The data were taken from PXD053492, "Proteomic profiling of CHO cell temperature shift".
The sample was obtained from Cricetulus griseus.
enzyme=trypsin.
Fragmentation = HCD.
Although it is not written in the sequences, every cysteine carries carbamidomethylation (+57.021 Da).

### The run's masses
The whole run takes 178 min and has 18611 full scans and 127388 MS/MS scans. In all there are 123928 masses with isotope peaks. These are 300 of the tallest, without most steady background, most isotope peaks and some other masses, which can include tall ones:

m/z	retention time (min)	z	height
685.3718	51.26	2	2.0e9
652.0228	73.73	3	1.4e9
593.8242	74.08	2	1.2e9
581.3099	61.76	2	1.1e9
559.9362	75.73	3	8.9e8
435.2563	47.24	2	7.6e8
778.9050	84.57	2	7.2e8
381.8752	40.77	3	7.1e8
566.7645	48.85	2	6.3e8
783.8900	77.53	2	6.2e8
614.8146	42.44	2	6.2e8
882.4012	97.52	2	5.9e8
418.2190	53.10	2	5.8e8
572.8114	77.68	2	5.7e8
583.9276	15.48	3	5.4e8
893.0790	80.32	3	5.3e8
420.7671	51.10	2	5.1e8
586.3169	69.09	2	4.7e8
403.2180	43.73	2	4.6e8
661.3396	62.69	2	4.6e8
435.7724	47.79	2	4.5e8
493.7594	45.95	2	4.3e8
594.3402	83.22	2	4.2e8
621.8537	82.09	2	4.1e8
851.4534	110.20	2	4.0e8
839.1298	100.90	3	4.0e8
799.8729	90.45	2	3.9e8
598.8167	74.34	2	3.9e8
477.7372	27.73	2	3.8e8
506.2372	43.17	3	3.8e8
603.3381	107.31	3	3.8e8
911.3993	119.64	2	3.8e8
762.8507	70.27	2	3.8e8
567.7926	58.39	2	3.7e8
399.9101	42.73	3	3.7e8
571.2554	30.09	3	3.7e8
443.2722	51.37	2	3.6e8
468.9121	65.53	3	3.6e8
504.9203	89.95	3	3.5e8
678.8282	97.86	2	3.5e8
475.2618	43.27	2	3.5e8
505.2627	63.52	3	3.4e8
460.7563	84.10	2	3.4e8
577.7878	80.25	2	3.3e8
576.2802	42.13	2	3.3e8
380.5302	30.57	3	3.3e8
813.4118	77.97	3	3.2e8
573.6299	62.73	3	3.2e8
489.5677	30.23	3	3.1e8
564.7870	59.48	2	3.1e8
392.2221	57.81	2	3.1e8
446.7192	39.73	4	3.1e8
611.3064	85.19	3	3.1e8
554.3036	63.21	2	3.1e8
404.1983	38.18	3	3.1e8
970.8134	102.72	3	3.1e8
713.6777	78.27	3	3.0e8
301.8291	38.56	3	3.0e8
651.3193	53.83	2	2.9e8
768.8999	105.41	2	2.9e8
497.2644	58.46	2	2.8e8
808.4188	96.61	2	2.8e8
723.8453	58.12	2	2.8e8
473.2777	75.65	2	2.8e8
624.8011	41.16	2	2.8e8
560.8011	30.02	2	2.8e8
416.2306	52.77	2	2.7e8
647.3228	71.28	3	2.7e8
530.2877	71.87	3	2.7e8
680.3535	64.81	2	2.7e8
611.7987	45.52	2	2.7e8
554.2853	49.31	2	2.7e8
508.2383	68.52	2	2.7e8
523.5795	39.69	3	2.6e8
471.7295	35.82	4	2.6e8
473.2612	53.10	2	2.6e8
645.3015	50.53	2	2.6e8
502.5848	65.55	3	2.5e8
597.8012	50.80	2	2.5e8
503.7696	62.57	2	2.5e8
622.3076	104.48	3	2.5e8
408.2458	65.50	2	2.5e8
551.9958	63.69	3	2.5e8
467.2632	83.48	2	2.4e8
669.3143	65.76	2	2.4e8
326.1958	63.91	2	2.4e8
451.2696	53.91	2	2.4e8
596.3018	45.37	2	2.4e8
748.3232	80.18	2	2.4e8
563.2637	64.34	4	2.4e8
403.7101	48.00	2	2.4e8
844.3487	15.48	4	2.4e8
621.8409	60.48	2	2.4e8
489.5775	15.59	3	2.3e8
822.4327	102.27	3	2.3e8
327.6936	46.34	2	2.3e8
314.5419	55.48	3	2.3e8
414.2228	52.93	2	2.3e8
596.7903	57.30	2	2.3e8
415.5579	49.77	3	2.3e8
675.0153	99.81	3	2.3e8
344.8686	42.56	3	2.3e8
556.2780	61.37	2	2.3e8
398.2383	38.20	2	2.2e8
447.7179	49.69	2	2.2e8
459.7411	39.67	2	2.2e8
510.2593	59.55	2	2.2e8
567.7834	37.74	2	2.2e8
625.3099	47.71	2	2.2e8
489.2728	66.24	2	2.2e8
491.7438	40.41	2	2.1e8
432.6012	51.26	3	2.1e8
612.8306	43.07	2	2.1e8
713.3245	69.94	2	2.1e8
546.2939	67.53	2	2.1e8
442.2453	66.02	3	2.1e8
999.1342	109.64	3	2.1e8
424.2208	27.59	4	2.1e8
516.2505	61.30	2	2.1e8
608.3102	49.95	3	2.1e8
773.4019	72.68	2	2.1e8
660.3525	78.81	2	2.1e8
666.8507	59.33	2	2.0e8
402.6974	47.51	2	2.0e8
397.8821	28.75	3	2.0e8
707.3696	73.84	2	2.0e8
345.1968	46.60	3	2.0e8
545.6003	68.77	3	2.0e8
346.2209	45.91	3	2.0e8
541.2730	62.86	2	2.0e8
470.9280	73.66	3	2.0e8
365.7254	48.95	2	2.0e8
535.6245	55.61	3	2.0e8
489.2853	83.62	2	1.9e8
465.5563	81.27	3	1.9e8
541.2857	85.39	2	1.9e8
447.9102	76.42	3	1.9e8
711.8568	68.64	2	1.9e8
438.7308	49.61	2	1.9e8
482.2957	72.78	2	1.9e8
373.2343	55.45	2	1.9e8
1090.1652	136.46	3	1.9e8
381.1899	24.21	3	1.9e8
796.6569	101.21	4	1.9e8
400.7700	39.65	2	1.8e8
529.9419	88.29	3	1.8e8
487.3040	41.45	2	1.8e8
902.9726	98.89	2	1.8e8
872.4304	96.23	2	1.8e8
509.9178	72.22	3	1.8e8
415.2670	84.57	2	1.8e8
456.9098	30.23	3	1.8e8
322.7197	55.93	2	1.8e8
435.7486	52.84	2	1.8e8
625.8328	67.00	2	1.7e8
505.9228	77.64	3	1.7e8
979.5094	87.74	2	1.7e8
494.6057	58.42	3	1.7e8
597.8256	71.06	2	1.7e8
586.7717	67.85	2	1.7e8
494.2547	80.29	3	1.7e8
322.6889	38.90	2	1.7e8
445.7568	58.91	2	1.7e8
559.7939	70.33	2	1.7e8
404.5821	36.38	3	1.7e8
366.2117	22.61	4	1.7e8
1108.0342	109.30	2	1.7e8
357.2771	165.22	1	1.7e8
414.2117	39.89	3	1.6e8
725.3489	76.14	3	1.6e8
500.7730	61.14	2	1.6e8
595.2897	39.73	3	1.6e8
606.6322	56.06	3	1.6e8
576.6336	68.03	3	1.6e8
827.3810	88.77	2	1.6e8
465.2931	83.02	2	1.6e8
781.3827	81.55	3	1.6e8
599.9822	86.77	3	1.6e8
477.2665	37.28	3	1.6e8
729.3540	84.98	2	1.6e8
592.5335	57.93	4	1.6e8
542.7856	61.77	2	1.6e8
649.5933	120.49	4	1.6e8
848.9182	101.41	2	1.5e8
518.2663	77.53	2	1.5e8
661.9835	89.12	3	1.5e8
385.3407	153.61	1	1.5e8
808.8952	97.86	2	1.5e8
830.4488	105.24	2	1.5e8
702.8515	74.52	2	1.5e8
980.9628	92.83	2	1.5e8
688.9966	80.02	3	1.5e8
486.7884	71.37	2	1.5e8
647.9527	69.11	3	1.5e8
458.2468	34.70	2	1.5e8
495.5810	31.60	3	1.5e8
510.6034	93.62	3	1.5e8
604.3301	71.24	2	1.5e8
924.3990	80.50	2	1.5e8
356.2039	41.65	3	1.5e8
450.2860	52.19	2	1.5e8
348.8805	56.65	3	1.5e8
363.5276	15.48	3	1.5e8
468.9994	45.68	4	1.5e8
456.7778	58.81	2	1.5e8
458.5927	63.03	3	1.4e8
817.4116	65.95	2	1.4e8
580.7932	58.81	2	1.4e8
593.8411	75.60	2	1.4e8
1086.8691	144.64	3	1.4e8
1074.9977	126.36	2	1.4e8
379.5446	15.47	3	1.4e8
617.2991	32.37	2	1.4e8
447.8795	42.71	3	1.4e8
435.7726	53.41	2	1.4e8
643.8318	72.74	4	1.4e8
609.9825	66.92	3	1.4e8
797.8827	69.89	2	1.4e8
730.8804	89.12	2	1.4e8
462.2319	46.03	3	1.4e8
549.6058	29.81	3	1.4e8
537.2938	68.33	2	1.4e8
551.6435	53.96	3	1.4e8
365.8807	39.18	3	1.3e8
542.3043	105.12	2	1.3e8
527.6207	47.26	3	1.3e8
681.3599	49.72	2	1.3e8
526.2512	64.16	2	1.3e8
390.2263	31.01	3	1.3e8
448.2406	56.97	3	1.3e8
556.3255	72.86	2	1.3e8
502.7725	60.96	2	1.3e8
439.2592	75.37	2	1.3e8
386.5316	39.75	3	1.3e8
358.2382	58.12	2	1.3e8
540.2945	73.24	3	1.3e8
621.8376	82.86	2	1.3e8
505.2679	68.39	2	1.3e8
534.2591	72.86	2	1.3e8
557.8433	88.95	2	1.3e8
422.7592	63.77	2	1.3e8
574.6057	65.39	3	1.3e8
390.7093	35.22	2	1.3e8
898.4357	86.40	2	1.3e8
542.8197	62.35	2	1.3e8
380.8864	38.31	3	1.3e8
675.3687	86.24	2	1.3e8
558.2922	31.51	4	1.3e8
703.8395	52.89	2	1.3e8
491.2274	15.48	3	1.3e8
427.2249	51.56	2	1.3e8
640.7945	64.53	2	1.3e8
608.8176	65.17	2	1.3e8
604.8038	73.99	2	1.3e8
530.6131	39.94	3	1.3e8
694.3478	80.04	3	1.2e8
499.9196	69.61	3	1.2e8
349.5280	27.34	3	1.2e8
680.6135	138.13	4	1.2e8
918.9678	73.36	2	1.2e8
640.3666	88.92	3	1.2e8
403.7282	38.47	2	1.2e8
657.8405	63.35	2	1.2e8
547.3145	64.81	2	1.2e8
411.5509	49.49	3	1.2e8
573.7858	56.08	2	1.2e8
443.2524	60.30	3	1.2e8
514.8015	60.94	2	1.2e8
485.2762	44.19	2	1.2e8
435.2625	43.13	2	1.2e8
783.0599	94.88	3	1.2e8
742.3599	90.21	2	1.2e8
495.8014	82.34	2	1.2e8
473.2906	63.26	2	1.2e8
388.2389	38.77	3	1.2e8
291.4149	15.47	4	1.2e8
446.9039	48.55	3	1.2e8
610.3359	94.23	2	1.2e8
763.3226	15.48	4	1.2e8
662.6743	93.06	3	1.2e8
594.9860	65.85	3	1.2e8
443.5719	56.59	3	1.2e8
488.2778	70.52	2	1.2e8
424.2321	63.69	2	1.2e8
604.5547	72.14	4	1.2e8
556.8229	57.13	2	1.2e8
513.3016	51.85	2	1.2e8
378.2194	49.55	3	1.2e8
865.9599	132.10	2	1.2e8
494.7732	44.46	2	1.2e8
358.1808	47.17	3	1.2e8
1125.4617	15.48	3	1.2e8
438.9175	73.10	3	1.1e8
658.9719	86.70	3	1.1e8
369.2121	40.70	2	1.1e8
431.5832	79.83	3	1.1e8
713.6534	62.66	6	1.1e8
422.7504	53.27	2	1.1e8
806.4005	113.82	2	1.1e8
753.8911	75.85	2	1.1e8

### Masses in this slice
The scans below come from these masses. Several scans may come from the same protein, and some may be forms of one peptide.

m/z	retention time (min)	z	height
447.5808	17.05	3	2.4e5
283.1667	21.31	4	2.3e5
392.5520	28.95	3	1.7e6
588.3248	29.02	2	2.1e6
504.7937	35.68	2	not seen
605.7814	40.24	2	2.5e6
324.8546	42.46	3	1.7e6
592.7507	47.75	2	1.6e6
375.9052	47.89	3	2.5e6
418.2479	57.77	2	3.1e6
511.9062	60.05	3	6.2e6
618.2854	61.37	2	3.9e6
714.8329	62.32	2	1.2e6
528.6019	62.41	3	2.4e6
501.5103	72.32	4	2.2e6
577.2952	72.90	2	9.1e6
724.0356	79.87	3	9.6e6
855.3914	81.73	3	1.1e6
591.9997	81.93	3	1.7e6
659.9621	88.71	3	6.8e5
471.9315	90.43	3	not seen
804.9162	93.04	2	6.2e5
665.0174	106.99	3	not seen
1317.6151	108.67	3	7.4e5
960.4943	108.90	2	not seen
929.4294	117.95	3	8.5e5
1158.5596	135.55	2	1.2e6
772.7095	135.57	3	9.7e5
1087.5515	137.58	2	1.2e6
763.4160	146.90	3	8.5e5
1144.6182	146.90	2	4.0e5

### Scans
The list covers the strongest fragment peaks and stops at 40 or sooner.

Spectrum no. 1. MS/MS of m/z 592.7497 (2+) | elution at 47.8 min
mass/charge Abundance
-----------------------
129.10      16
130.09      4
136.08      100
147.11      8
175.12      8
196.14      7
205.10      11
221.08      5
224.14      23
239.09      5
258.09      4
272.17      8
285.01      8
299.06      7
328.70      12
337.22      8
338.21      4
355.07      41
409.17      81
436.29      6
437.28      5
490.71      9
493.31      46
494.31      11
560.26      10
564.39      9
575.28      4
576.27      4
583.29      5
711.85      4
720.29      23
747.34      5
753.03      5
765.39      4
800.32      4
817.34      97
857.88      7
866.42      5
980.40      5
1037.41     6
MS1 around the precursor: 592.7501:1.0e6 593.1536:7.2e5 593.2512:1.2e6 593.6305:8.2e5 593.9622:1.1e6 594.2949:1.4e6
Call: FGYPCCQPR 99%
Interpreted peaks:
ion	m/z
immonium Y	136.08
y6	817.34
y6²⁺	409.17
y5	720.29
b2	205.10
y4	560.26
y7²⁺	490.71
y1	175.12
y2	272.17
y7	980.40
internal-PC	258.09
y6-NH3	800.32

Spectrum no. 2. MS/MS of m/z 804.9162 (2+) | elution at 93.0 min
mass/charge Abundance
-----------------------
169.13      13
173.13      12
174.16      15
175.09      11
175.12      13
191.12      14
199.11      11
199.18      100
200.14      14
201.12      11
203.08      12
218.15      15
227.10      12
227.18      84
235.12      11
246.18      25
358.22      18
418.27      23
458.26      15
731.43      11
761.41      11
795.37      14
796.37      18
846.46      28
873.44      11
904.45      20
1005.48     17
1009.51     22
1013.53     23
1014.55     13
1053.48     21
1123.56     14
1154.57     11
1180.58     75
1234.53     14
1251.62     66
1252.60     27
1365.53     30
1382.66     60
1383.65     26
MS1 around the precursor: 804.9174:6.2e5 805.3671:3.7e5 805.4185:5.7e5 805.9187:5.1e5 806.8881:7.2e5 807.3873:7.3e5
Call: LIMAGNYDEALSIAK 99%
Interpreted peaks:
ion	m/z
a2	199.18
b2	227.18
y11	1180.58
y12	1251.62
y13	1382.66
y8	846.46
y4	418.27
y9	1009.51
b3	358.22
y2	218.15
y10	1123.56
y2-H2O	200.14
internal-MA	203.08
internal-MA-CO	175.09
y7	731.43
y2-NH3	201.12

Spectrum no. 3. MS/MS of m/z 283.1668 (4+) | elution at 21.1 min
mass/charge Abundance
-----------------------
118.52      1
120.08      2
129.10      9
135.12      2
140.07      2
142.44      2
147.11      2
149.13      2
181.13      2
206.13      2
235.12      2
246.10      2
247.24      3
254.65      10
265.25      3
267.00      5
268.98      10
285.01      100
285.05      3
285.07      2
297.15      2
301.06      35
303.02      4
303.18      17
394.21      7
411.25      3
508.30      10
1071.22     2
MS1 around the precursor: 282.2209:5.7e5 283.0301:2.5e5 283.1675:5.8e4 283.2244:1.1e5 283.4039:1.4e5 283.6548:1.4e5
Call: EGKPLPPHVR 90%
Interpreted peaks:
ion	m/z
y5²⁺	303.18
y4²⁺	254.65
y4	508.30
b4-H2O	394.21
y3	411.25
b3-H2O	297.15
y3²⁺	206.13

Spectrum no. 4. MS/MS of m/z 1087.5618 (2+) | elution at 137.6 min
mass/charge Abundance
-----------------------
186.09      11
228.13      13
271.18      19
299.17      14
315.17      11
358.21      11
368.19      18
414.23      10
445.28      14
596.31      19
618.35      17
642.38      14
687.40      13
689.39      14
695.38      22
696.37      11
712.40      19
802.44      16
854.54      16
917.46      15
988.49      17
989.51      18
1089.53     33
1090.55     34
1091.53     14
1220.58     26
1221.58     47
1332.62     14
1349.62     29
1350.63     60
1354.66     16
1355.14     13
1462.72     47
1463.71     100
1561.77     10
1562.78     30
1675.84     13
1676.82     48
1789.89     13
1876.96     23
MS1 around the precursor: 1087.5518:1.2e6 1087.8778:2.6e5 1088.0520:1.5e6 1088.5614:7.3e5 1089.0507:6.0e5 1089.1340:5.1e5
Call: GAGISLNVLEMTADDLENALK 90%
Interpreted peaks:
ion	m/z
y13	1462.72
y10 isotope	1090.55
y10	1089.53
y12	1349.62
y11	1220.58
b8-NH3	695.38
b7-NH3	596.31
b8	712.40
a4	271.18
b5-H2O	368.19
y9	988.49
b14-H2O	1354.66
y7	802.44
y8	917.46
y4	445.28
b4	299.17
y12-NH3	1332.62
y6	687.40
y15	1675.84
internal-LN	228.13
internal-SLN	315.17
b3	186.09
y14	1561.77
internal-SLNV	414.23

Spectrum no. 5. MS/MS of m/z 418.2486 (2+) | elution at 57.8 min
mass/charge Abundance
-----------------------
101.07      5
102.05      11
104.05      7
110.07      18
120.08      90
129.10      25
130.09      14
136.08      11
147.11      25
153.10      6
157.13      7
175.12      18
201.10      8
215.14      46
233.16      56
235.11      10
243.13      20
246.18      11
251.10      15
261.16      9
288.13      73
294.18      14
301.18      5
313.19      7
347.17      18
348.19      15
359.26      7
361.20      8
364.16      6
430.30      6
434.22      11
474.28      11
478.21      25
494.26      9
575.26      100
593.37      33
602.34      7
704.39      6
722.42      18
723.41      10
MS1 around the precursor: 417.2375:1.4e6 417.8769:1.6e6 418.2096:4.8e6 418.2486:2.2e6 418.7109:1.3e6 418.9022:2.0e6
Call: LEYALVK 99%
Interpreted peaks:
ion	m/z
a2	215.14
y5	593.37
y1-H2O	129.10
y1	147.11
b2	243.13
y6	722.42
internal-YAL	348.19
y1-NH3	130.09
immonium Y	136.08
y2	246.18
immonium E	102.05
y3	359.26
y6-H2O	704.39
y4	430.30

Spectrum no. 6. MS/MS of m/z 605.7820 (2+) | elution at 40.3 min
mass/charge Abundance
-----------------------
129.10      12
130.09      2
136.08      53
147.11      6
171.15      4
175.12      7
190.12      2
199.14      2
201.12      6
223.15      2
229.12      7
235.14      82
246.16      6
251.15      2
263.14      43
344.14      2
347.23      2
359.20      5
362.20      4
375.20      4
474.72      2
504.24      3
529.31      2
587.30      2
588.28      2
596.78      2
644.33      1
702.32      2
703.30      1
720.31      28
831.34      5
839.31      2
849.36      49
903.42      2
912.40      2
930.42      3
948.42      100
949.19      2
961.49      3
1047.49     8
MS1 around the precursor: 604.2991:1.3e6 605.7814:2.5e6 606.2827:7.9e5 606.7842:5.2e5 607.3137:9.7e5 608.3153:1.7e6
Call: YVVEDTEEAR 99%
Interpreted peaks:
ion	m/z
y8	948.42
a2	235.14
immonium Y	136.08
y7	849.36
b2	263.14
y6	720.31
y9	1047.49
y1	175.12
internal-VE	229.12
internal-VE-CO	201.12
y2	246.16
y7-H2O	831.34
y3	375.20
b3	362.20
internal-VV-CO	171.15
y4	504.24
y8-H2O	930.42
internal-VV	199.14
y8²⁺	474.72
internal-VED	344.14

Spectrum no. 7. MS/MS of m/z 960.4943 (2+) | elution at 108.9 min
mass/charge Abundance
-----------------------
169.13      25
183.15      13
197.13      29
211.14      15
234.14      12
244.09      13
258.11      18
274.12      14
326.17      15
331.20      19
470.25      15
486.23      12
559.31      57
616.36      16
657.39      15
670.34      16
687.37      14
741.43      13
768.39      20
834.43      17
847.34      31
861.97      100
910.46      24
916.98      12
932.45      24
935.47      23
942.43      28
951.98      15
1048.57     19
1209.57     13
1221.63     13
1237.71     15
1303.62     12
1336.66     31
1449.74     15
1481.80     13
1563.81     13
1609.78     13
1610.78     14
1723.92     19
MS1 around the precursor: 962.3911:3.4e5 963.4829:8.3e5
Call: VPLCIDSSNFAVVEAGLK isolated at M+1 90%
Interpreted peaks:
ion	m/z
y13	1336.66
b2	197.13
a2	169.13
y17²⁺	910.46
internal-EAG	258.11
y6	616.36
b4	470.25
y14	1449.74
y15 isotope	1610.78
y12	1221.63
y15	1609.78
b12	1303.62

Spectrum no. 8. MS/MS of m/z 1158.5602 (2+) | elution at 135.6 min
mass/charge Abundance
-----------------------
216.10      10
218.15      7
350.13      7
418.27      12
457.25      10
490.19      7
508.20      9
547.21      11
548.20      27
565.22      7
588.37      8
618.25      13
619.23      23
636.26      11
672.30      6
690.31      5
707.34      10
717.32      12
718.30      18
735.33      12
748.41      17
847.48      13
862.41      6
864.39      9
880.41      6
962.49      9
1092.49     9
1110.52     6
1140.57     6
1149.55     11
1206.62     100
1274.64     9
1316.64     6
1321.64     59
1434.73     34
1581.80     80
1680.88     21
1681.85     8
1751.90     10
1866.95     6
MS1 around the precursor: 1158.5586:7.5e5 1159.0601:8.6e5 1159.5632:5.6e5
Call: QSSFDAVFLDPFDVCGLTVAK 99%
Interpreted peaks:
ion	m/z
y11	1206.62
y14	1581.80
y12	1321.64
y13	1434.73
b5-NH3	548.20
b6-NH3	619.23
y15	1680.88
b7-NH3	718.30
y7	748.41
y8	847.48
b6-H2O	618.25
b7	735.33
b7-H2O	717.32
y4	418.27
b6	636.26
b5-H2O	547.21
precursor-H2O²⁺	1149.55
b2	216.10
y16	1751.90
b10-H2O	1092.49
b8-H2O	864.39
y9	962.49
y6	588.37
internal-SFD	350.13
b5	565.22
y2	218.15
b10	1110.52
y17	1866.95

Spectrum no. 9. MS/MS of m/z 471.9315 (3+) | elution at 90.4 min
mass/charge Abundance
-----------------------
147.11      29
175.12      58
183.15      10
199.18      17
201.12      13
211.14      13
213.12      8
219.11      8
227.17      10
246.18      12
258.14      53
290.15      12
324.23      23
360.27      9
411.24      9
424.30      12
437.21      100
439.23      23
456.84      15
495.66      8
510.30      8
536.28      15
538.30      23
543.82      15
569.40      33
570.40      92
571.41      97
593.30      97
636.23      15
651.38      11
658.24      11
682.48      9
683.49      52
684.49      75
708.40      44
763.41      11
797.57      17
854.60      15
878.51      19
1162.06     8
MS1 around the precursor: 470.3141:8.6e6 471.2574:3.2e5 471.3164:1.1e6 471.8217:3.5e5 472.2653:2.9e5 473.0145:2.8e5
Call: STLHVLGLGVFDR 99%
Interpreted peaks:
ion	m/z
y3	437.21
y5	593.30
y1	175.12
b7	708.40
b5	538.30
b4	439.23
b9	878.51
y4	536.28
y2	290.15
y7	763.41
b6	651.38
b8²⁺	411.24
y3²⁺	219.11
a5	510.30

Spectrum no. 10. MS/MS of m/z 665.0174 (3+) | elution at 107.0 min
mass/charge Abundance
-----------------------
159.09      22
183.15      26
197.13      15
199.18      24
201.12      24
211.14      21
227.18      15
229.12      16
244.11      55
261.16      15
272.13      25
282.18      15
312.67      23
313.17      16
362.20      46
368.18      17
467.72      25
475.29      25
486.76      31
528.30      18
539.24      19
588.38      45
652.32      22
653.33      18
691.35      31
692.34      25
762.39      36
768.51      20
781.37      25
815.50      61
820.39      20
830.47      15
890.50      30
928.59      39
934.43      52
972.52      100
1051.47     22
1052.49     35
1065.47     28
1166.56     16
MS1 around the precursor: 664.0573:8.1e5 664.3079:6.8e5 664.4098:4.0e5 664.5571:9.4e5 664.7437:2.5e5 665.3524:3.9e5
Call: KVYDDAQNMLNILISQK 90%
Interpreted peaks:
ion	m/z
y7	815.50
b8	934.43
y3	362.20
y5	588.38
y8	928.59
b9	1065.47
b8²⁺	467.72
y4	475.29
b2-NH3	211.14
b7	820.39
Apparently also in the isolation window: MVHNGIEYGDMQLICEAYHLMK (4+, m/z 663.80): b3 368.18, y4 528.30, b5 539.24, b6 652.32, b7 781.37, y8 1051.47

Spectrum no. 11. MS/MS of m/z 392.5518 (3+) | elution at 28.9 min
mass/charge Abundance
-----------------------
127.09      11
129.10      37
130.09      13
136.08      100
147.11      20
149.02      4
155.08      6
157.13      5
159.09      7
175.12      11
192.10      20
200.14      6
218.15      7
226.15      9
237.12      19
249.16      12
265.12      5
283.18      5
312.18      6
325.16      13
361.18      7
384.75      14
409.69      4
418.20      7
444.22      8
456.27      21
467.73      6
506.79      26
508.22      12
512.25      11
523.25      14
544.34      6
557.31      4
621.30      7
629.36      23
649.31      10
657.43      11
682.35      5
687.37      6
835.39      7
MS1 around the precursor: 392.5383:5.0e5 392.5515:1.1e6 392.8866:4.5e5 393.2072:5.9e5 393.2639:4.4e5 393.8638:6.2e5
Call: YTGPKPSNLAK 99%
Interpreted peaks:
ion	m/z
immonium Y	136.08
y1-H2O	129.10
y10²⁺	506.79
y6	629.36
y9²⁺	456.27
y1	147.11
a2	237.12
y1-NH3	130.09
internal-GP-CO	127.09
internal-PK	226.15
y2	218.15
internal-GP	155.08
y2-H2O	200.14
b2	265.12
internal-GPK	283.18

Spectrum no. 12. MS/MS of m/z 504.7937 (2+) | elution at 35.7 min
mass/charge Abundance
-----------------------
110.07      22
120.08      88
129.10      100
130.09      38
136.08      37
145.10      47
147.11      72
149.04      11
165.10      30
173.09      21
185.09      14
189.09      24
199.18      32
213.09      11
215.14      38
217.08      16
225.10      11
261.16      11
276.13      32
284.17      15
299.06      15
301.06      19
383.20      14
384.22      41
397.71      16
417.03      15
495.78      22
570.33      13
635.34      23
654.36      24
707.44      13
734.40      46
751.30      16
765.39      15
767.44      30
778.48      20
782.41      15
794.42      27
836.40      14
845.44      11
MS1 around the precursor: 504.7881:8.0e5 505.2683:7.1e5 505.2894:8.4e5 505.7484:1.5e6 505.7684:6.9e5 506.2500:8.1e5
Call: ILQAALDHK 99%
Interpreted peaks:
ion	m/z
y1-H2O	129.10
y1	147.11
internal-LQAA	384.22
y1-NH3	130.09
a2	199.18
y6	654.36
precursor-H2O²⁺	495.78
immonium H	110.07
y7-NH3	765.39
y7	782.41
y2	284.17
y7-NH3²⁺	383.20
b8-NH3	845.44

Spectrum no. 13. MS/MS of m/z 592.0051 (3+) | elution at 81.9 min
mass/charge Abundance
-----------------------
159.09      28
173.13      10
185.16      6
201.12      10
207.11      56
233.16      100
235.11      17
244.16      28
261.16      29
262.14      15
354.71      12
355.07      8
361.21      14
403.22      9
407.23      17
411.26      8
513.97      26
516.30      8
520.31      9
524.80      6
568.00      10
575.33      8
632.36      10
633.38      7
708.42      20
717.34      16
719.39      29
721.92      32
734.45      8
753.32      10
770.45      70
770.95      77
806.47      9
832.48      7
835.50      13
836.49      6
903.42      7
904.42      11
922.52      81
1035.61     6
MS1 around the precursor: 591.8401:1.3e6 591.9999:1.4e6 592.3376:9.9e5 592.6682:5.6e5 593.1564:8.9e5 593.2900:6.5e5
Call: YAPPRPIFISGTIVDK 90%
Interpreted peaks:
ion	m/z
y14²⁺ isotope	770.95
y14²⁺	770.45
a2	207.11
y13²⁺	721.92
y7	719.39
y14³⁺	513.97
internal-PPRPIF	708.42
b2	235.11
y2	262.14
y3	361.21
y6	632.36
y8	832.48
Apparently also in the isolation window: FLSTTIIYPK (2+, m/z 591.84): y2 244.16, b2 261.16, y3 407.23, y4 520.31, y6 734.45, y8 922.52, y9 1035.61

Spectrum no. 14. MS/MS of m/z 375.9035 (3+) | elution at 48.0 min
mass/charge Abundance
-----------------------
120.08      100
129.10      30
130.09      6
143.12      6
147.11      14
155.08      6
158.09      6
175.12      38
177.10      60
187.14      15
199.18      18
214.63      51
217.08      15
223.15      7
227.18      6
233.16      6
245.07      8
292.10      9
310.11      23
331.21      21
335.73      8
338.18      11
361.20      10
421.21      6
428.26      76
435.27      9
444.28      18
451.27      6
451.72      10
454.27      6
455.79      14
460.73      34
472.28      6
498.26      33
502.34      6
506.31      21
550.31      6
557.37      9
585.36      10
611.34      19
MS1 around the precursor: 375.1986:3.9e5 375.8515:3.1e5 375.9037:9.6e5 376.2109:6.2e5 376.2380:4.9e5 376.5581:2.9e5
Call: IIKETLPGVR 99%
Interpreted peaks:
ion	m/z
y4	428.26
y4²⁺	214.63
y1	175.12
y3	331.21
a2	199.18
b5	585.36
a5	557.37
y1-NH3	158.09
internal-IKET	472.28
b2	227.18

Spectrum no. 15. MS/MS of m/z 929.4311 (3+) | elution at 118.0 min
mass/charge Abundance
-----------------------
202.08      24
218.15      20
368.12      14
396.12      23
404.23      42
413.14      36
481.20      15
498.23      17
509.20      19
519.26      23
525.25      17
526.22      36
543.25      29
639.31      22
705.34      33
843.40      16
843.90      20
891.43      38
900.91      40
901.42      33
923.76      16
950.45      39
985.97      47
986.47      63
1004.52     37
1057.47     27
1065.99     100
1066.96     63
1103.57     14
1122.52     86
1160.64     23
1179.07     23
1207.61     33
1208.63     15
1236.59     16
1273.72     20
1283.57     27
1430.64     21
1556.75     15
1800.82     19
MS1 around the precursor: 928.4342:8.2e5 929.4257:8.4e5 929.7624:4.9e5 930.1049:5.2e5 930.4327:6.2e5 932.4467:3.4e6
Call: SNGGNLLCAVDESNDHVLSVWDWAK 99%
Interpreted peaks:
ion	m/z
y18²⁺	1065.99
y19²⁺	1122.52
b10	986.47
y17²⁺	985.97
y3	404.23
y15²⁺	900.91
y16²⁺	950.45
y7	891.43
y8	1004.52
b6-NH3	526.22
b5-NH3	413.14
y5	705.34
b6	543.25
y18-NH3²⁺	1057.47
b2	202.08
y20²⁺	1179.07
y4	519.26
b7-NH3	639.31
y14²⁺ isotope	843.90
y2	218.15
y15	1800.82
b6-H2O	525.25
y14²⁺	843.40
precursor-NH3³⁺	923.76
y13	1556.75
y9	1103.57

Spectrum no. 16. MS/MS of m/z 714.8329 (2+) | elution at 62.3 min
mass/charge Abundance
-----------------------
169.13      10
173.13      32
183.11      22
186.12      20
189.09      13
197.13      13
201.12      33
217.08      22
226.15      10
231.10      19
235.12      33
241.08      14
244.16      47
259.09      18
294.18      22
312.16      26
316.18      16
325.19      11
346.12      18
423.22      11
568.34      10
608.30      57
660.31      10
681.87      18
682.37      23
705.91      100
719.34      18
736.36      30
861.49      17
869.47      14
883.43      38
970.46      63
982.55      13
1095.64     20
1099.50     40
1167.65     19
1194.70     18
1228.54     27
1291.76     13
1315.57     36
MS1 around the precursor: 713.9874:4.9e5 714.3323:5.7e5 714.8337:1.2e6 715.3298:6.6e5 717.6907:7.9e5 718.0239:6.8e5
Call: LSEESFQGQEFK 99%
Interpreted peaks:
ion	m/z
y8	970.46
y5	608.30
y9	1099.50
y7	883.43
y11	1315.57
b2	201.12
a2	173.13
y6	736.36
y10	1228.54
b3-H2O	312.16
y2	294.18
b2-H2O	183.11
internal-SE	217.08
internal-EE-CO	231.10
internal-EE	259.09
internal-SEE	346.12
y6-NH3	719.34
internal-EE-H2O	241.08
internal-SE-CO	189.09
y3	423.22

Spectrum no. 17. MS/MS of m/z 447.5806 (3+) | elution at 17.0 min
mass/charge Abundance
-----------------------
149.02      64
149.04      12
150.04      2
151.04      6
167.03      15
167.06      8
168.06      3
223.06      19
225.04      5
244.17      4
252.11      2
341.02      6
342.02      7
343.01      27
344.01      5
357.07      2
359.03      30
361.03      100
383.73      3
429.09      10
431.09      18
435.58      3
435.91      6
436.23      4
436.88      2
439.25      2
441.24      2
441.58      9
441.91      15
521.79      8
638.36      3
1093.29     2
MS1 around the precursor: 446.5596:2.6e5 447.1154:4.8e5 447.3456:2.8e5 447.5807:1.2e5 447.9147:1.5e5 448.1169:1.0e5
Call: QGLFEKHEKPK 90%
Interpreted peaks:
ion	m/z
precursor-NH3³⁺	441.91
precursor-H2O³⁺	441.58
y8²⁺	521.79
y2	244.17
y6²⁺	383.73
y5	638.36
y7-H2O²⁺	439.25

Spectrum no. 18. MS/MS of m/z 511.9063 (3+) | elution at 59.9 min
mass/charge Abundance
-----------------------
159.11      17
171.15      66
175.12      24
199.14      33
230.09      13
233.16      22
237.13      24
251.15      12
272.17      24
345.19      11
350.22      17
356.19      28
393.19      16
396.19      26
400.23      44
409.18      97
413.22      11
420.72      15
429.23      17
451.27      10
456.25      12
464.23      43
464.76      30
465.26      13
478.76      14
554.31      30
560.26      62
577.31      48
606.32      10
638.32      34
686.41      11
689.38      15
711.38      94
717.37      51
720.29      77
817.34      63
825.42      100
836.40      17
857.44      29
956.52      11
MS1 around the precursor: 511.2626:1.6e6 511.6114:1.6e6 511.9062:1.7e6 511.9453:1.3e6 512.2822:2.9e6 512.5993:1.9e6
Relative to scan 1, this peptide measures about 349.21 Da heavier. Recurring here: scan 1's y1, y2, y4, y5, y6 and y6²⁺. Shifted by that mass: that scan's b2 to 554.31 (b5 here).
Call: VHLFGYPCCQPR 99%
Interpreted peaks:
ion	m/z
y6²⁺	409.18
y5	720.29
y6	817.34
y4	560.26
b6	717.37
y3	400.23
b5	554.31
y1	175.12
b2	237.13
y2	272.17
b3	350.22
a6	689.38
Apparently also in the isolation window: KREELSNVLAAM(+15.99)R (3+, m/z 511.61): y3 393.19, y4 464.23, y5 577.31, b7 857.44, b8 956.52

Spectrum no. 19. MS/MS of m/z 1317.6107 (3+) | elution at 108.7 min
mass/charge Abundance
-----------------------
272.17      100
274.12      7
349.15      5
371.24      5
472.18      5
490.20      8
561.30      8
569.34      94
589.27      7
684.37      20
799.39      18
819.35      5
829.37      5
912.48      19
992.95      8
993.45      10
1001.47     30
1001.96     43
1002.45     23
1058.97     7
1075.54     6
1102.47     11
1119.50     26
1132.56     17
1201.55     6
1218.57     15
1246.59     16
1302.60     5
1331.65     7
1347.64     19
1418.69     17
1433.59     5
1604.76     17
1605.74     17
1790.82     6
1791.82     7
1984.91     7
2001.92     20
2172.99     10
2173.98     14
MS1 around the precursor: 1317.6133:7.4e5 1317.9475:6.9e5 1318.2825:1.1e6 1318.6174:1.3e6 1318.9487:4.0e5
Call: CISEVETSNVVLGQYVGNPNGEGEATNGYLDDPTVPR 99%
Interpreted peaks:
ion	m/z
y2	272.17
y5	569.34
y19²⁺ isotope	1001.96
y19²⁺	1001.47
b10	1119.50
y19	2001.92
y6	684.37
y8	912.48
y12	1347.64
y7	799.39
y10	1132.56
y13	1418.69
y15	1604.76
y11	1246.59
b11	1218.57
y21 isotope	2173.98
b10-NH3	1102.47
y19-NH3²⁺ isotope	993.45
y21	2172.99
b4	490.20
y19-NH3²⁺	992.95
y17 isotope	1791.82
b5	589.27
y19-NH3	1984.91
b12	1331.65
b2	274.12
b11-NH3	1201.55
y17	1790.82
y9	1075.54
b7	819.35
b4-H2O	472.18
internal-GQY	349.15
y3	371.24

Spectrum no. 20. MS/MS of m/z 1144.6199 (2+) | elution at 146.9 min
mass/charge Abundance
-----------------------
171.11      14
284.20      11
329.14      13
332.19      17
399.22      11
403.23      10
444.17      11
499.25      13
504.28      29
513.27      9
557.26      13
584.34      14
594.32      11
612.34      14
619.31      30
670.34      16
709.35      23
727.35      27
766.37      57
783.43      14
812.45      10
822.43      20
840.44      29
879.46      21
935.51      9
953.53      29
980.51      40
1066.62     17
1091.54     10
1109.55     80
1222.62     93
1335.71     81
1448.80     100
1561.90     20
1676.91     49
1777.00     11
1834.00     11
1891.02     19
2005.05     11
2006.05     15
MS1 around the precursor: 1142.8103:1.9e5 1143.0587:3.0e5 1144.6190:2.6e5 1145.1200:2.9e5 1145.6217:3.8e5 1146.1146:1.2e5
Call: GLLDGGVDILLIETIFDTANAK 99%
Interpreted peaks:
ion	m/z
y13	1448.80
y11	1222.62
y12	1335.71
y10	1109.55
y7	766.37
y15	1676.91
y9	980.51
y6	619.31
b9	840.44
b10	953.53
y5	504.28
b8	727.35
b8-H2O	709.35
y8	879.46
b9-H2O	822.43
y14	1561.90
b11	1066.62
y3	332.19
y19 isotope	2006.05
b7	612.34
a7	584.34
b2	171.11
internal-DGGV	329.14
b4	399.22
b3	284.20
b7-H2O	594.32
y19	2005.05
y4	403.23
a9	812.45
y10-H2O	1091.54
b6	513.27
b10-H2O	935.51

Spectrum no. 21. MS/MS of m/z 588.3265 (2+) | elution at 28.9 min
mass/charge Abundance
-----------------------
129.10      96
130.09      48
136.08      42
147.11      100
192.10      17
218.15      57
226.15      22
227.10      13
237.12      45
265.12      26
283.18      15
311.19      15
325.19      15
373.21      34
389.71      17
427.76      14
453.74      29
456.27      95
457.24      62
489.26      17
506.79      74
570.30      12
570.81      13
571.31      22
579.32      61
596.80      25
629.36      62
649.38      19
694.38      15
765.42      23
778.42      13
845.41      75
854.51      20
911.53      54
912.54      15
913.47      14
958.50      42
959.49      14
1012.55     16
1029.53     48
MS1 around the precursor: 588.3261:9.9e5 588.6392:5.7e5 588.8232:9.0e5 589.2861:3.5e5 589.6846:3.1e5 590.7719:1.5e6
The same neutral mass as scan 11, in a different charge state and at about the same time. Shared peaks include scan 11's b2, y1, y2, y6, y9²⁺ and y10²⁺.
Call: YTGPKPSNLAK 90%
Interpreted peaks:
ion	m/z
y1	147.11
y1-H2O	129.10
y9²⁺	456.27
b8	845.41
y10²⁺	506.79
y6	629.36
precursor-H2O²⁺	579.32
y2	218.15
y9	911.53
b10	1029.53
y1-NH3	130.09
a2	237.12
immonium Y	136.08
b9	958.50
b2	265.12
internal-PK	226.15
y8	854.51
internal-GPK	283.18
y8²⁺	427.76

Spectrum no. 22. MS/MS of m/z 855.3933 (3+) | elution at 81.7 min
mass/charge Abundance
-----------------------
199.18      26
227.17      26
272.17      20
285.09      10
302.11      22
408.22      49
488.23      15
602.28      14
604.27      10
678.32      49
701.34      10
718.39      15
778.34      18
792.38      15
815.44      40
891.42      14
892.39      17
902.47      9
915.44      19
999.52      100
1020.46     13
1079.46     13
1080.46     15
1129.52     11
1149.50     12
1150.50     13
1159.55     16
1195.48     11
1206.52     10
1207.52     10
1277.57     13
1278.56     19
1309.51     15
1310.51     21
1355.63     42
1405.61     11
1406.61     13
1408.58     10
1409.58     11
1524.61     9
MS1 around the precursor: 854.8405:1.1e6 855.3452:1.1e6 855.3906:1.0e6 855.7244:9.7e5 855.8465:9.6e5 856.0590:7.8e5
Call: GIFCHYLEEGAQCPSPPSYVPR 85% or something unlisted 15%
Interpreted peaks:
ion	m/z
y9	999.52
y7²⁺	408.22
y7	815.44
y2	272.17
b11 isotope	1278.56
b6	778.34
y10	1159.55
y6	718.39
b7	891.42
b11	1277.57
b12 isotope	1406.61
b9 isotope	1150.50
b8	1020.46
b9	1149.50
b12	1405.61
b10 isotope	1207.52
b10	1206.52
y8	902.47

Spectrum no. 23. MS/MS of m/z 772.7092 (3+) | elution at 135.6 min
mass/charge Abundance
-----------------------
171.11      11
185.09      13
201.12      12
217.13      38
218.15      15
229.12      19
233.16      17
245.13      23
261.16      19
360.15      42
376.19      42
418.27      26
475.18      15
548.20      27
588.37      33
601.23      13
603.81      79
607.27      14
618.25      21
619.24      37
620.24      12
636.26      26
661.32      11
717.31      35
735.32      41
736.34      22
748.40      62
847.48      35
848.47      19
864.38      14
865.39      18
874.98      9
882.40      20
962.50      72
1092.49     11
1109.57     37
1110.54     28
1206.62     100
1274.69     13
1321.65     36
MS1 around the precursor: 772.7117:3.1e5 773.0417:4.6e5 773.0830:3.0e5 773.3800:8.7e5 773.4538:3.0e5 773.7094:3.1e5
Same neutral mass as scan 8, in a different charge state and at about the same time. Shared peaks include scan 8's y2, y4, y6, y7, y8, y9, y11 and y12.
Call: QSSFDAVFLDPFDVCGLTVAK 99%
Interpreted peaks:
ion	m/z
y11	1206.62
y11²⁺	603.81
y9	962.50
y7	748.40
internal-FLD	376.19
internal-DPF	360.15
internal-PF-CO	217.13
y10	1109.57
y12	1321.65
y8	847.48
y6	588.37
b5-NH3	548.20
b6	636.26
y4	418.27
internal-PF	245.13
b6-H2O	618.25
b8	882.40
internal-LD	229.12
internal-FL	261.16
internal-FL-CO	233.16
y2	218.15
internal-DPFD	475.18
b8-H2O	864.38
y2-NH3	201.12
internal-AV	171.11
y12²⁺	661.32

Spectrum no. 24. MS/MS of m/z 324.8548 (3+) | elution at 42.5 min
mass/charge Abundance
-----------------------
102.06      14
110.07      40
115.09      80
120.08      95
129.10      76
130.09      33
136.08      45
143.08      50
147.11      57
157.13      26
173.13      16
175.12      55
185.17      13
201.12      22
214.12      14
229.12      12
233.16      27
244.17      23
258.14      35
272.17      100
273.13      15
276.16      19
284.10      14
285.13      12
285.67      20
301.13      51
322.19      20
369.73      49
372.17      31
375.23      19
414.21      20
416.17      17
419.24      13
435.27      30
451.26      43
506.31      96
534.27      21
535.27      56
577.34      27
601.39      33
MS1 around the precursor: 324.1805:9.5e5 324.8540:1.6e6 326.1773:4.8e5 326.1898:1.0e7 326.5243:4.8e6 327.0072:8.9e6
Call: AYHLLVEK 99%
Interpreted peaks:
ion	m/z
y1-H2O	129.10
y1	147.11
y6²⁺	369.73
immonium Y	136.08
y7²⁺	451.26
immonium H	110.07
y2-H2O	258.14
y1-NH3	130.09
y5	601.39
b3	372.17
internal-YHL	414.21
y2	276.16
y3	375.23
immonium E	102.06

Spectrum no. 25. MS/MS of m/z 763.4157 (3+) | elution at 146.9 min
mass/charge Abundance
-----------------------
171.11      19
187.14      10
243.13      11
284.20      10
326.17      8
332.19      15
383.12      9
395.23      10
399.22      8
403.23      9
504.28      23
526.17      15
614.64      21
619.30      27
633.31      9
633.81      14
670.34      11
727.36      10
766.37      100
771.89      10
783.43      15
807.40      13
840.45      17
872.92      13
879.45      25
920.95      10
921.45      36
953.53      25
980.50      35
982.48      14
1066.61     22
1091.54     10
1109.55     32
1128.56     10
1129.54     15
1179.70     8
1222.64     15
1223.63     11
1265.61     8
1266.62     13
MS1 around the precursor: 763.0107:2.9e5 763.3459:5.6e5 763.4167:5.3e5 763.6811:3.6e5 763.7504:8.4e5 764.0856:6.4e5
The same neutral mass as scan 20, in a different charge state and at about the same time. The peaks in common include that scan's y4, y5, y6, y7, y8, y9, y10 and y11.
Call: GLLDGGVDILLIETIFDTANAK 99%
Interpreted peaks:
ion	m/z
y7	766.37
y9	980.50
y10	1109.55
y6	619.30
b10	953.53
y8	879.45
y5	504.28
b11	1066.61
b2	171.11
b9	840.45
y11	1222.64
y3	332.19
internal-IE	243.13
y10-H2O	1091.54
b8	727.36
b3	284.20
y4	403.23
b4	399.22
b12	1179.70

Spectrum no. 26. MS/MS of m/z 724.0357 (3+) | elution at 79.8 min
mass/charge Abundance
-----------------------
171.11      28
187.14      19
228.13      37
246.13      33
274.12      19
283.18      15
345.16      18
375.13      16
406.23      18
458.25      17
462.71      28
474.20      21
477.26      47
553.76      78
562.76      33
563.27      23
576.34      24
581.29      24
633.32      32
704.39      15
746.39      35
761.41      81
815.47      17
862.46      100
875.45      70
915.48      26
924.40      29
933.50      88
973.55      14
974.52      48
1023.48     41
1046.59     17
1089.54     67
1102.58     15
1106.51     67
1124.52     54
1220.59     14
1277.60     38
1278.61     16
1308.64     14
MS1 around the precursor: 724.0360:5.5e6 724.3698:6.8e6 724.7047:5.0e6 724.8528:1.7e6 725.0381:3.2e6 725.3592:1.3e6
Call: CLAVHPDMVTIATGQVAGTTK 99%
Interpreted peaks:
ion	m/z
y9	862.46
y10	933.50
y8	761.41
b10-H2O²⁺	553.76
b10-H2O	1106.51
b10	1124.52
y5	477.26
b9	1023.48
a2	246.13
b10²⁺	562.76
b8	924.40
b8²⁺	462.71
y10-H2O	915.48
b5	581.29
y6	576.34
b5-H2O	563.27
b2	274.12
y4	406.23
b3	345.16
y11	1046.59
y10-H2O²⁺	458.25
y7	704.39
b12	1308.64
Apparently also in the isolation window: VAGMDVELTVEER (2+, m/z 724.36): b2 171.11, b3 228.13, b5 474.20, y5 633.32, y7 875.45, y8 974.52, y9 1089.54, y11 1277.60

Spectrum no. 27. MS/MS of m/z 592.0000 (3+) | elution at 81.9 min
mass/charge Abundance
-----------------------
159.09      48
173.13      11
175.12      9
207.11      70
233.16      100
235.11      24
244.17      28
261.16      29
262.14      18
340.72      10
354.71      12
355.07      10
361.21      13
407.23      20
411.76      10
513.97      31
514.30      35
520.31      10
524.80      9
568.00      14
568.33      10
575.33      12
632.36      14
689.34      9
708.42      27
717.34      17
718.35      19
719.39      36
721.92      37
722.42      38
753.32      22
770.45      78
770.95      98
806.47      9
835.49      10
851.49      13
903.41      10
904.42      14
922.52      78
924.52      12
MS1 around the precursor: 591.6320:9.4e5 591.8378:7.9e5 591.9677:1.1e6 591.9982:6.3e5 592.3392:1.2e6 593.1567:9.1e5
The same precursor as scan 13 and at about the same time. Shared peaks include that scan's b2, y2, y3, y6, y7, y13²⁺, y14²⁺ and y14³⁺.
Call: YAPPRPIFISGTIVDK 90%
Interpreted peaks:
ion	m/z
y14²⁺ isotope	770.95
y14²⁺	770.45
a2	207.11
y13²⁺ isotope	722.42
y13²⁺	721.92
y7	719.39
y14³⁺ isotope	514.30
y14³⁺	513.97
internal-PPRPIF	708.42
b2	235.11
y2	262.14
y6	632.36
y3	361.21
y5	575.33
b8-H2O	924.52

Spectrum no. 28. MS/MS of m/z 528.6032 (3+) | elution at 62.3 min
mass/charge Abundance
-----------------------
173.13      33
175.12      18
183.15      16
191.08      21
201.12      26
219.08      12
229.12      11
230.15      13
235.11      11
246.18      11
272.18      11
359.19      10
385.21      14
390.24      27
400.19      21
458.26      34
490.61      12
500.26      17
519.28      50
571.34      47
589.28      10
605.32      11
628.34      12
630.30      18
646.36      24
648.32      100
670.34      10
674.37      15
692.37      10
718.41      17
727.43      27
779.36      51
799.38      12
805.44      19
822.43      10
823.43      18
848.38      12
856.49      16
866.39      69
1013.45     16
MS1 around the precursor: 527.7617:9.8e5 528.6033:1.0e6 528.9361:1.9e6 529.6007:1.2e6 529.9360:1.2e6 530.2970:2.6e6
Call: TKEVIFSMEEGSVK 99%
Interpreted peaks:
ion	m/z
y6	648.32
y8	866.39
y7	779.36
y5	519.28
b5	571.34
b4	458.26
y4	390.24
internal-EV-CO	201.12
internal-SM-CO	191.08
b7	805.44
y6-H2O	630.30
b6	718.41
y9	1013.45
b2	230.15
internal-SM	219.08
y8-H2O	848.38
y2	246.18
internal-FS	235.11
internal-EV	229.12
b10-NH3²⁺	589.28
b3	359.19

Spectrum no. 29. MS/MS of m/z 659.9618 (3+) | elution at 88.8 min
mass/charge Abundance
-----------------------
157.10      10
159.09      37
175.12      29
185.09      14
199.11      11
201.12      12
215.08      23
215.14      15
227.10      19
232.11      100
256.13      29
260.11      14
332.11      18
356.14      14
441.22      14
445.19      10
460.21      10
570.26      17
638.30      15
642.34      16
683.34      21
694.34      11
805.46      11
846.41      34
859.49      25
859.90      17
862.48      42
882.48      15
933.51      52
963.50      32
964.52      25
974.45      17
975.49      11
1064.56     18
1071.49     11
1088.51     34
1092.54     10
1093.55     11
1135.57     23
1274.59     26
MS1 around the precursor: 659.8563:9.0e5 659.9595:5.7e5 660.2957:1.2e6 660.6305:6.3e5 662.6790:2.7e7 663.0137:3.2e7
Call: CVDTDIWNQYLEHER 99%
Interpreted peaks:
ion	m/z
a2	232.11
immonium W	159.09
y8	1088.51
y6	846.41
y1	175.12
y9	1274.59
y5	683.34
internal-DTD	332.11
y13²⁺	859.90
y4	570.26
y7	974.45
b2	260.11
y3	441.22
y10²⁺	694.34
y8-NH3	1071.49
internal-DTDI	445.19

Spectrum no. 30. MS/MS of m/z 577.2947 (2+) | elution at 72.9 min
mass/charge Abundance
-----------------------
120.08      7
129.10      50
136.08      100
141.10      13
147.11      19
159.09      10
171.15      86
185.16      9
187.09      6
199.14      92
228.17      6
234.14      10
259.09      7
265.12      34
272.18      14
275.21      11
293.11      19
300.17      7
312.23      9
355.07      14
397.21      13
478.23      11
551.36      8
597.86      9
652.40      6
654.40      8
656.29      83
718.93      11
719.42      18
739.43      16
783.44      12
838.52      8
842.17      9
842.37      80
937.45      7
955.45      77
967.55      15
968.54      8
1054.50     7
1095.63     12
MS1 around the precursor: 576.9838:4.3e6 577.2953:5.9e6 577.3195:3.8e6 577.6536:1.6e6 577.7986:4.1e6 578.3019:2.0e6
Call: VVLWGSDYSK 99%
Interpreted peaks:
ion	m/z
immonium Y	136.08
b2	199.14
a2	171.15
y6	656.29
y7	842.37
y8	955.45
y1-H2O	129.10
y1	147.11
internal-LW-CO	272.18
y3	397.21
y8²⁺	478.23
y2	234.14
immonium W	159.09
b3	312.23
y8-H2O	937.45
internal-LW	300.17
Apparently also in the isolation window: YEEIVKEVSTYIKK (3+, m/z 576.98): y2 275.21, b2 293.11, y4 551.36, y5 652.40, y6 739.43, y9 1095.63

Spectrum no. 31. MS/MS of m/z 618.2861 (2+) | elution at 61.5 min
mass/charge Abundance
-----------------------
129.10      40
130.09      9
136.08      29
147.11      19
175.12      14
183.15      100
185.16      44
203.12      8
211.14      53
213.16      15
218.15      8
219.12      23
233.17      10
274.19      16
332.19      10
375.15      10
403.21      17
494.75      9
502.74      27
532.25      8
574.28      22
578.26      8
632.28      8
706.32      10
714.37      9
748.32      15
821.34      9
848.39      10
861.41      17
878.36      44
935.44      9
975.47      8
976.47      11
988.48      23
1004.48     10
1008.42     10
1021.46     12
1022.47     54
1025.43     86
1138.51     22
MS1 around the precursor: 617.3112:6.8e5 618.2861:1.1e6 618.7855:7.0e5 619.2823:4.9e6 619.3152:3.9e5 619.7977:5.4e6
Call: PLFGDQMDNAK 99%
Interpreted peaks:
ion	m/z
a2	183.15
y9	1025.43
b2	211.14
y8	878.36
y1-H2O	129.10
y10	1138.51
y1	147.11
y3	332.19
y6	706.32
y1-NH3	130.09
y7	821.34
y2	218.15
y5	578.26

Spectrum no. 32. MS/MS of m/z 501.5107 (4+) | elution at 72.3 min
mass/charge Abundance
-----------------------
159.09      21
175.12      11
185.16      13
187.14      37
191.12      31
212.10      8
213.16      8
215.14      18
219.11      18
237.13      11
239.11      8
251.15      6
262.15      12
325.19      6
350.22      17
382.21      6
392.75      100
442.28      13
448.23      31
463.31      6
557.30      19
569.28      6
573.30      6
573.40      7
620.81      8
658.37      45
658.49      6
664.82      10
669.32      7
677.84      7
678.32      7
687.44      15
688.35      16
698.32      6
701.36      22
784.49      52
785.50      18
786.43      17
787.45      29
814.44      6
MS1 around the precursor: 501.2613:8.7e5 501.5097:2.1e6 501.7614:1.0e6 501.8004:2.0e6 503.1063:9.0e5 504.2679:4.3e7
Call: LVHLWNSETHQPLWSR 99%
Interpreted peaks:
ion	m/z
y5	658.37
y3	448.23
immonium W	159.09
b3	350.22
y6	786.43
a2	185.16
y2	262.15
y1	175.12
b11-NH3²⁺	664.82
b2	213.16
y10²⁺	620.81
y11-NH3²⁺	669.32
y11²⁺	677.84
b5²⁺	325.19
b4	463.31
b6²⁺	382.21

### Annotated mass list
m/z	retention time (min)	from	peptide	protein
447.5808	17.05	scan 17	QGLFEKHEKPK	Eml2
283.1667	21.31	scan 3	EGKPLPPHVR	Eml2
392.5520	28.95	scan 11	YTGPKPSNLAK	UDP-glucuronosyltransferase (G3IET7)
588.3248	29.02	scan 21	YTGPKPSNLAK	UDP-glucuronosyltransferase (G3IET7)
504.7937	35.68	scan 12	ILQAALDHK	Mtr
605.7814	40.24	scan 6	YVVEDTEEAR	Mtr
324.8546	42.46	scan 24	AYHLLVEK	Mtr
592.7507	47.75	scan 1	FGYPCCQPR	Eml2
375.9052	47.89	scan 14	IIKETLPGVR	Mtr
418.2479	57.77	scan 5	LEYALVK	Mtr
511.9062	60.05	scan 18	VHLFGYPCCQPR	Eml2
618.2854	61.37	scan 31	PLFGDQMDNAK	UDP-glucuronosyltransferase (G3IET7)
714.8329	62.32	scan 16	LSEESFQGQEFK	Mtr
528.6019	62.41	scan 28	TKEVIFSMEEGSVK	Eml2
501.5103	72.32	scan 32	LVHLWNSETHQPLWSR	Eml2
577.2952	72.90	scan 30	VVLWGSDYSK	Eml2
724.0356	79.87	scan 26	CLAVHPDMVTIATGQVAGTTK	Eml2
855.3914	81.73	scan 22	GIFCHYLEEGAQCPSPPSYVPR	-
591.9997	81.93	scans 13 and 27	YAPPRPIFISGTIVDK	Mtr
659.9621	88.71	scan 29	CVDTDIWNQYLEHER	Armt1
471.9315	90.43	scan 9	STLHVLGLGVFDR	Eml2
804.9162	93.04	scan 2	LIMAGNYDEALSIAK	Mtr
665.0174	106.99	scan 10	KVYDDAQNMLNILISQK	Mtr
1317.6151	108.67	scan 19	CISEVETSNVVLGQYVGNPNGEGEATNGYLDDPTVPR	G6PD
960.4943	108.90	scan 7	VPLCIDSSNFAVVEAGLK isolated at M+1	Mtr
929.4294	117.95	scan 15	SNGGNLLCAVDESNDHVLSVWDWAK	Eml2
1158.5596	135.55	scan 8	QSSFDAVFLDPFDVCGLTVAK	UDP-glucuronosyltransferase (G3IET7)
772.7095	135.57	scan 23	QSSFDAVFLDPFDVCGLTVAK	UDP-glucuronosyltransferase (G3IET7)
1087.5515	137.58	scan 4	GAGISLNVLEMTADDLENALK	UDP-glucuronosyltransferase (G3IET7)
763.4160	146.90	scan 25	GLLDGGVDILLIETIFDTANAK	Mtr
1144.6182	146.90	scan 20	GLLDGGVDILLIETIFDTANAK	Mtr

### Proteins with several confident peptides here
- Scans 1, 3, 9, 15, 17, 18, 26, 28, 30 and 32: 10 peptides of Echinoderm microtubule-associated protein-like 2 isoform X2 (Eml2, A0A9J7K9H7). These scans cover residues 155-168, 256-286, 294-306, 316-340, 389-399, 464-473, 546-561 and 743-754 of its 795 residues.
- Scans 2, 5, 6, 7, 10, 12, 13, 14, 16, 20, 24, 25 and 27: 11 peptides of Methionine synthase (Mtr, G3HWD4). These scans cover residues 33-44, 169-190, 204-219, 377-391, 432-449, 507-514, 551-560, 663-669, 674-683, 803-811 and 996-1012 of its 1253 residues.
- Scans 4, 8, 11, 21, 23 and 31: 4 peptides of UDP-glucuronosyltransferase (LOC100755423, G3IET7). These scans cover residues 144-164, 339-349, 394-404 and 410-430 of its 535 residues.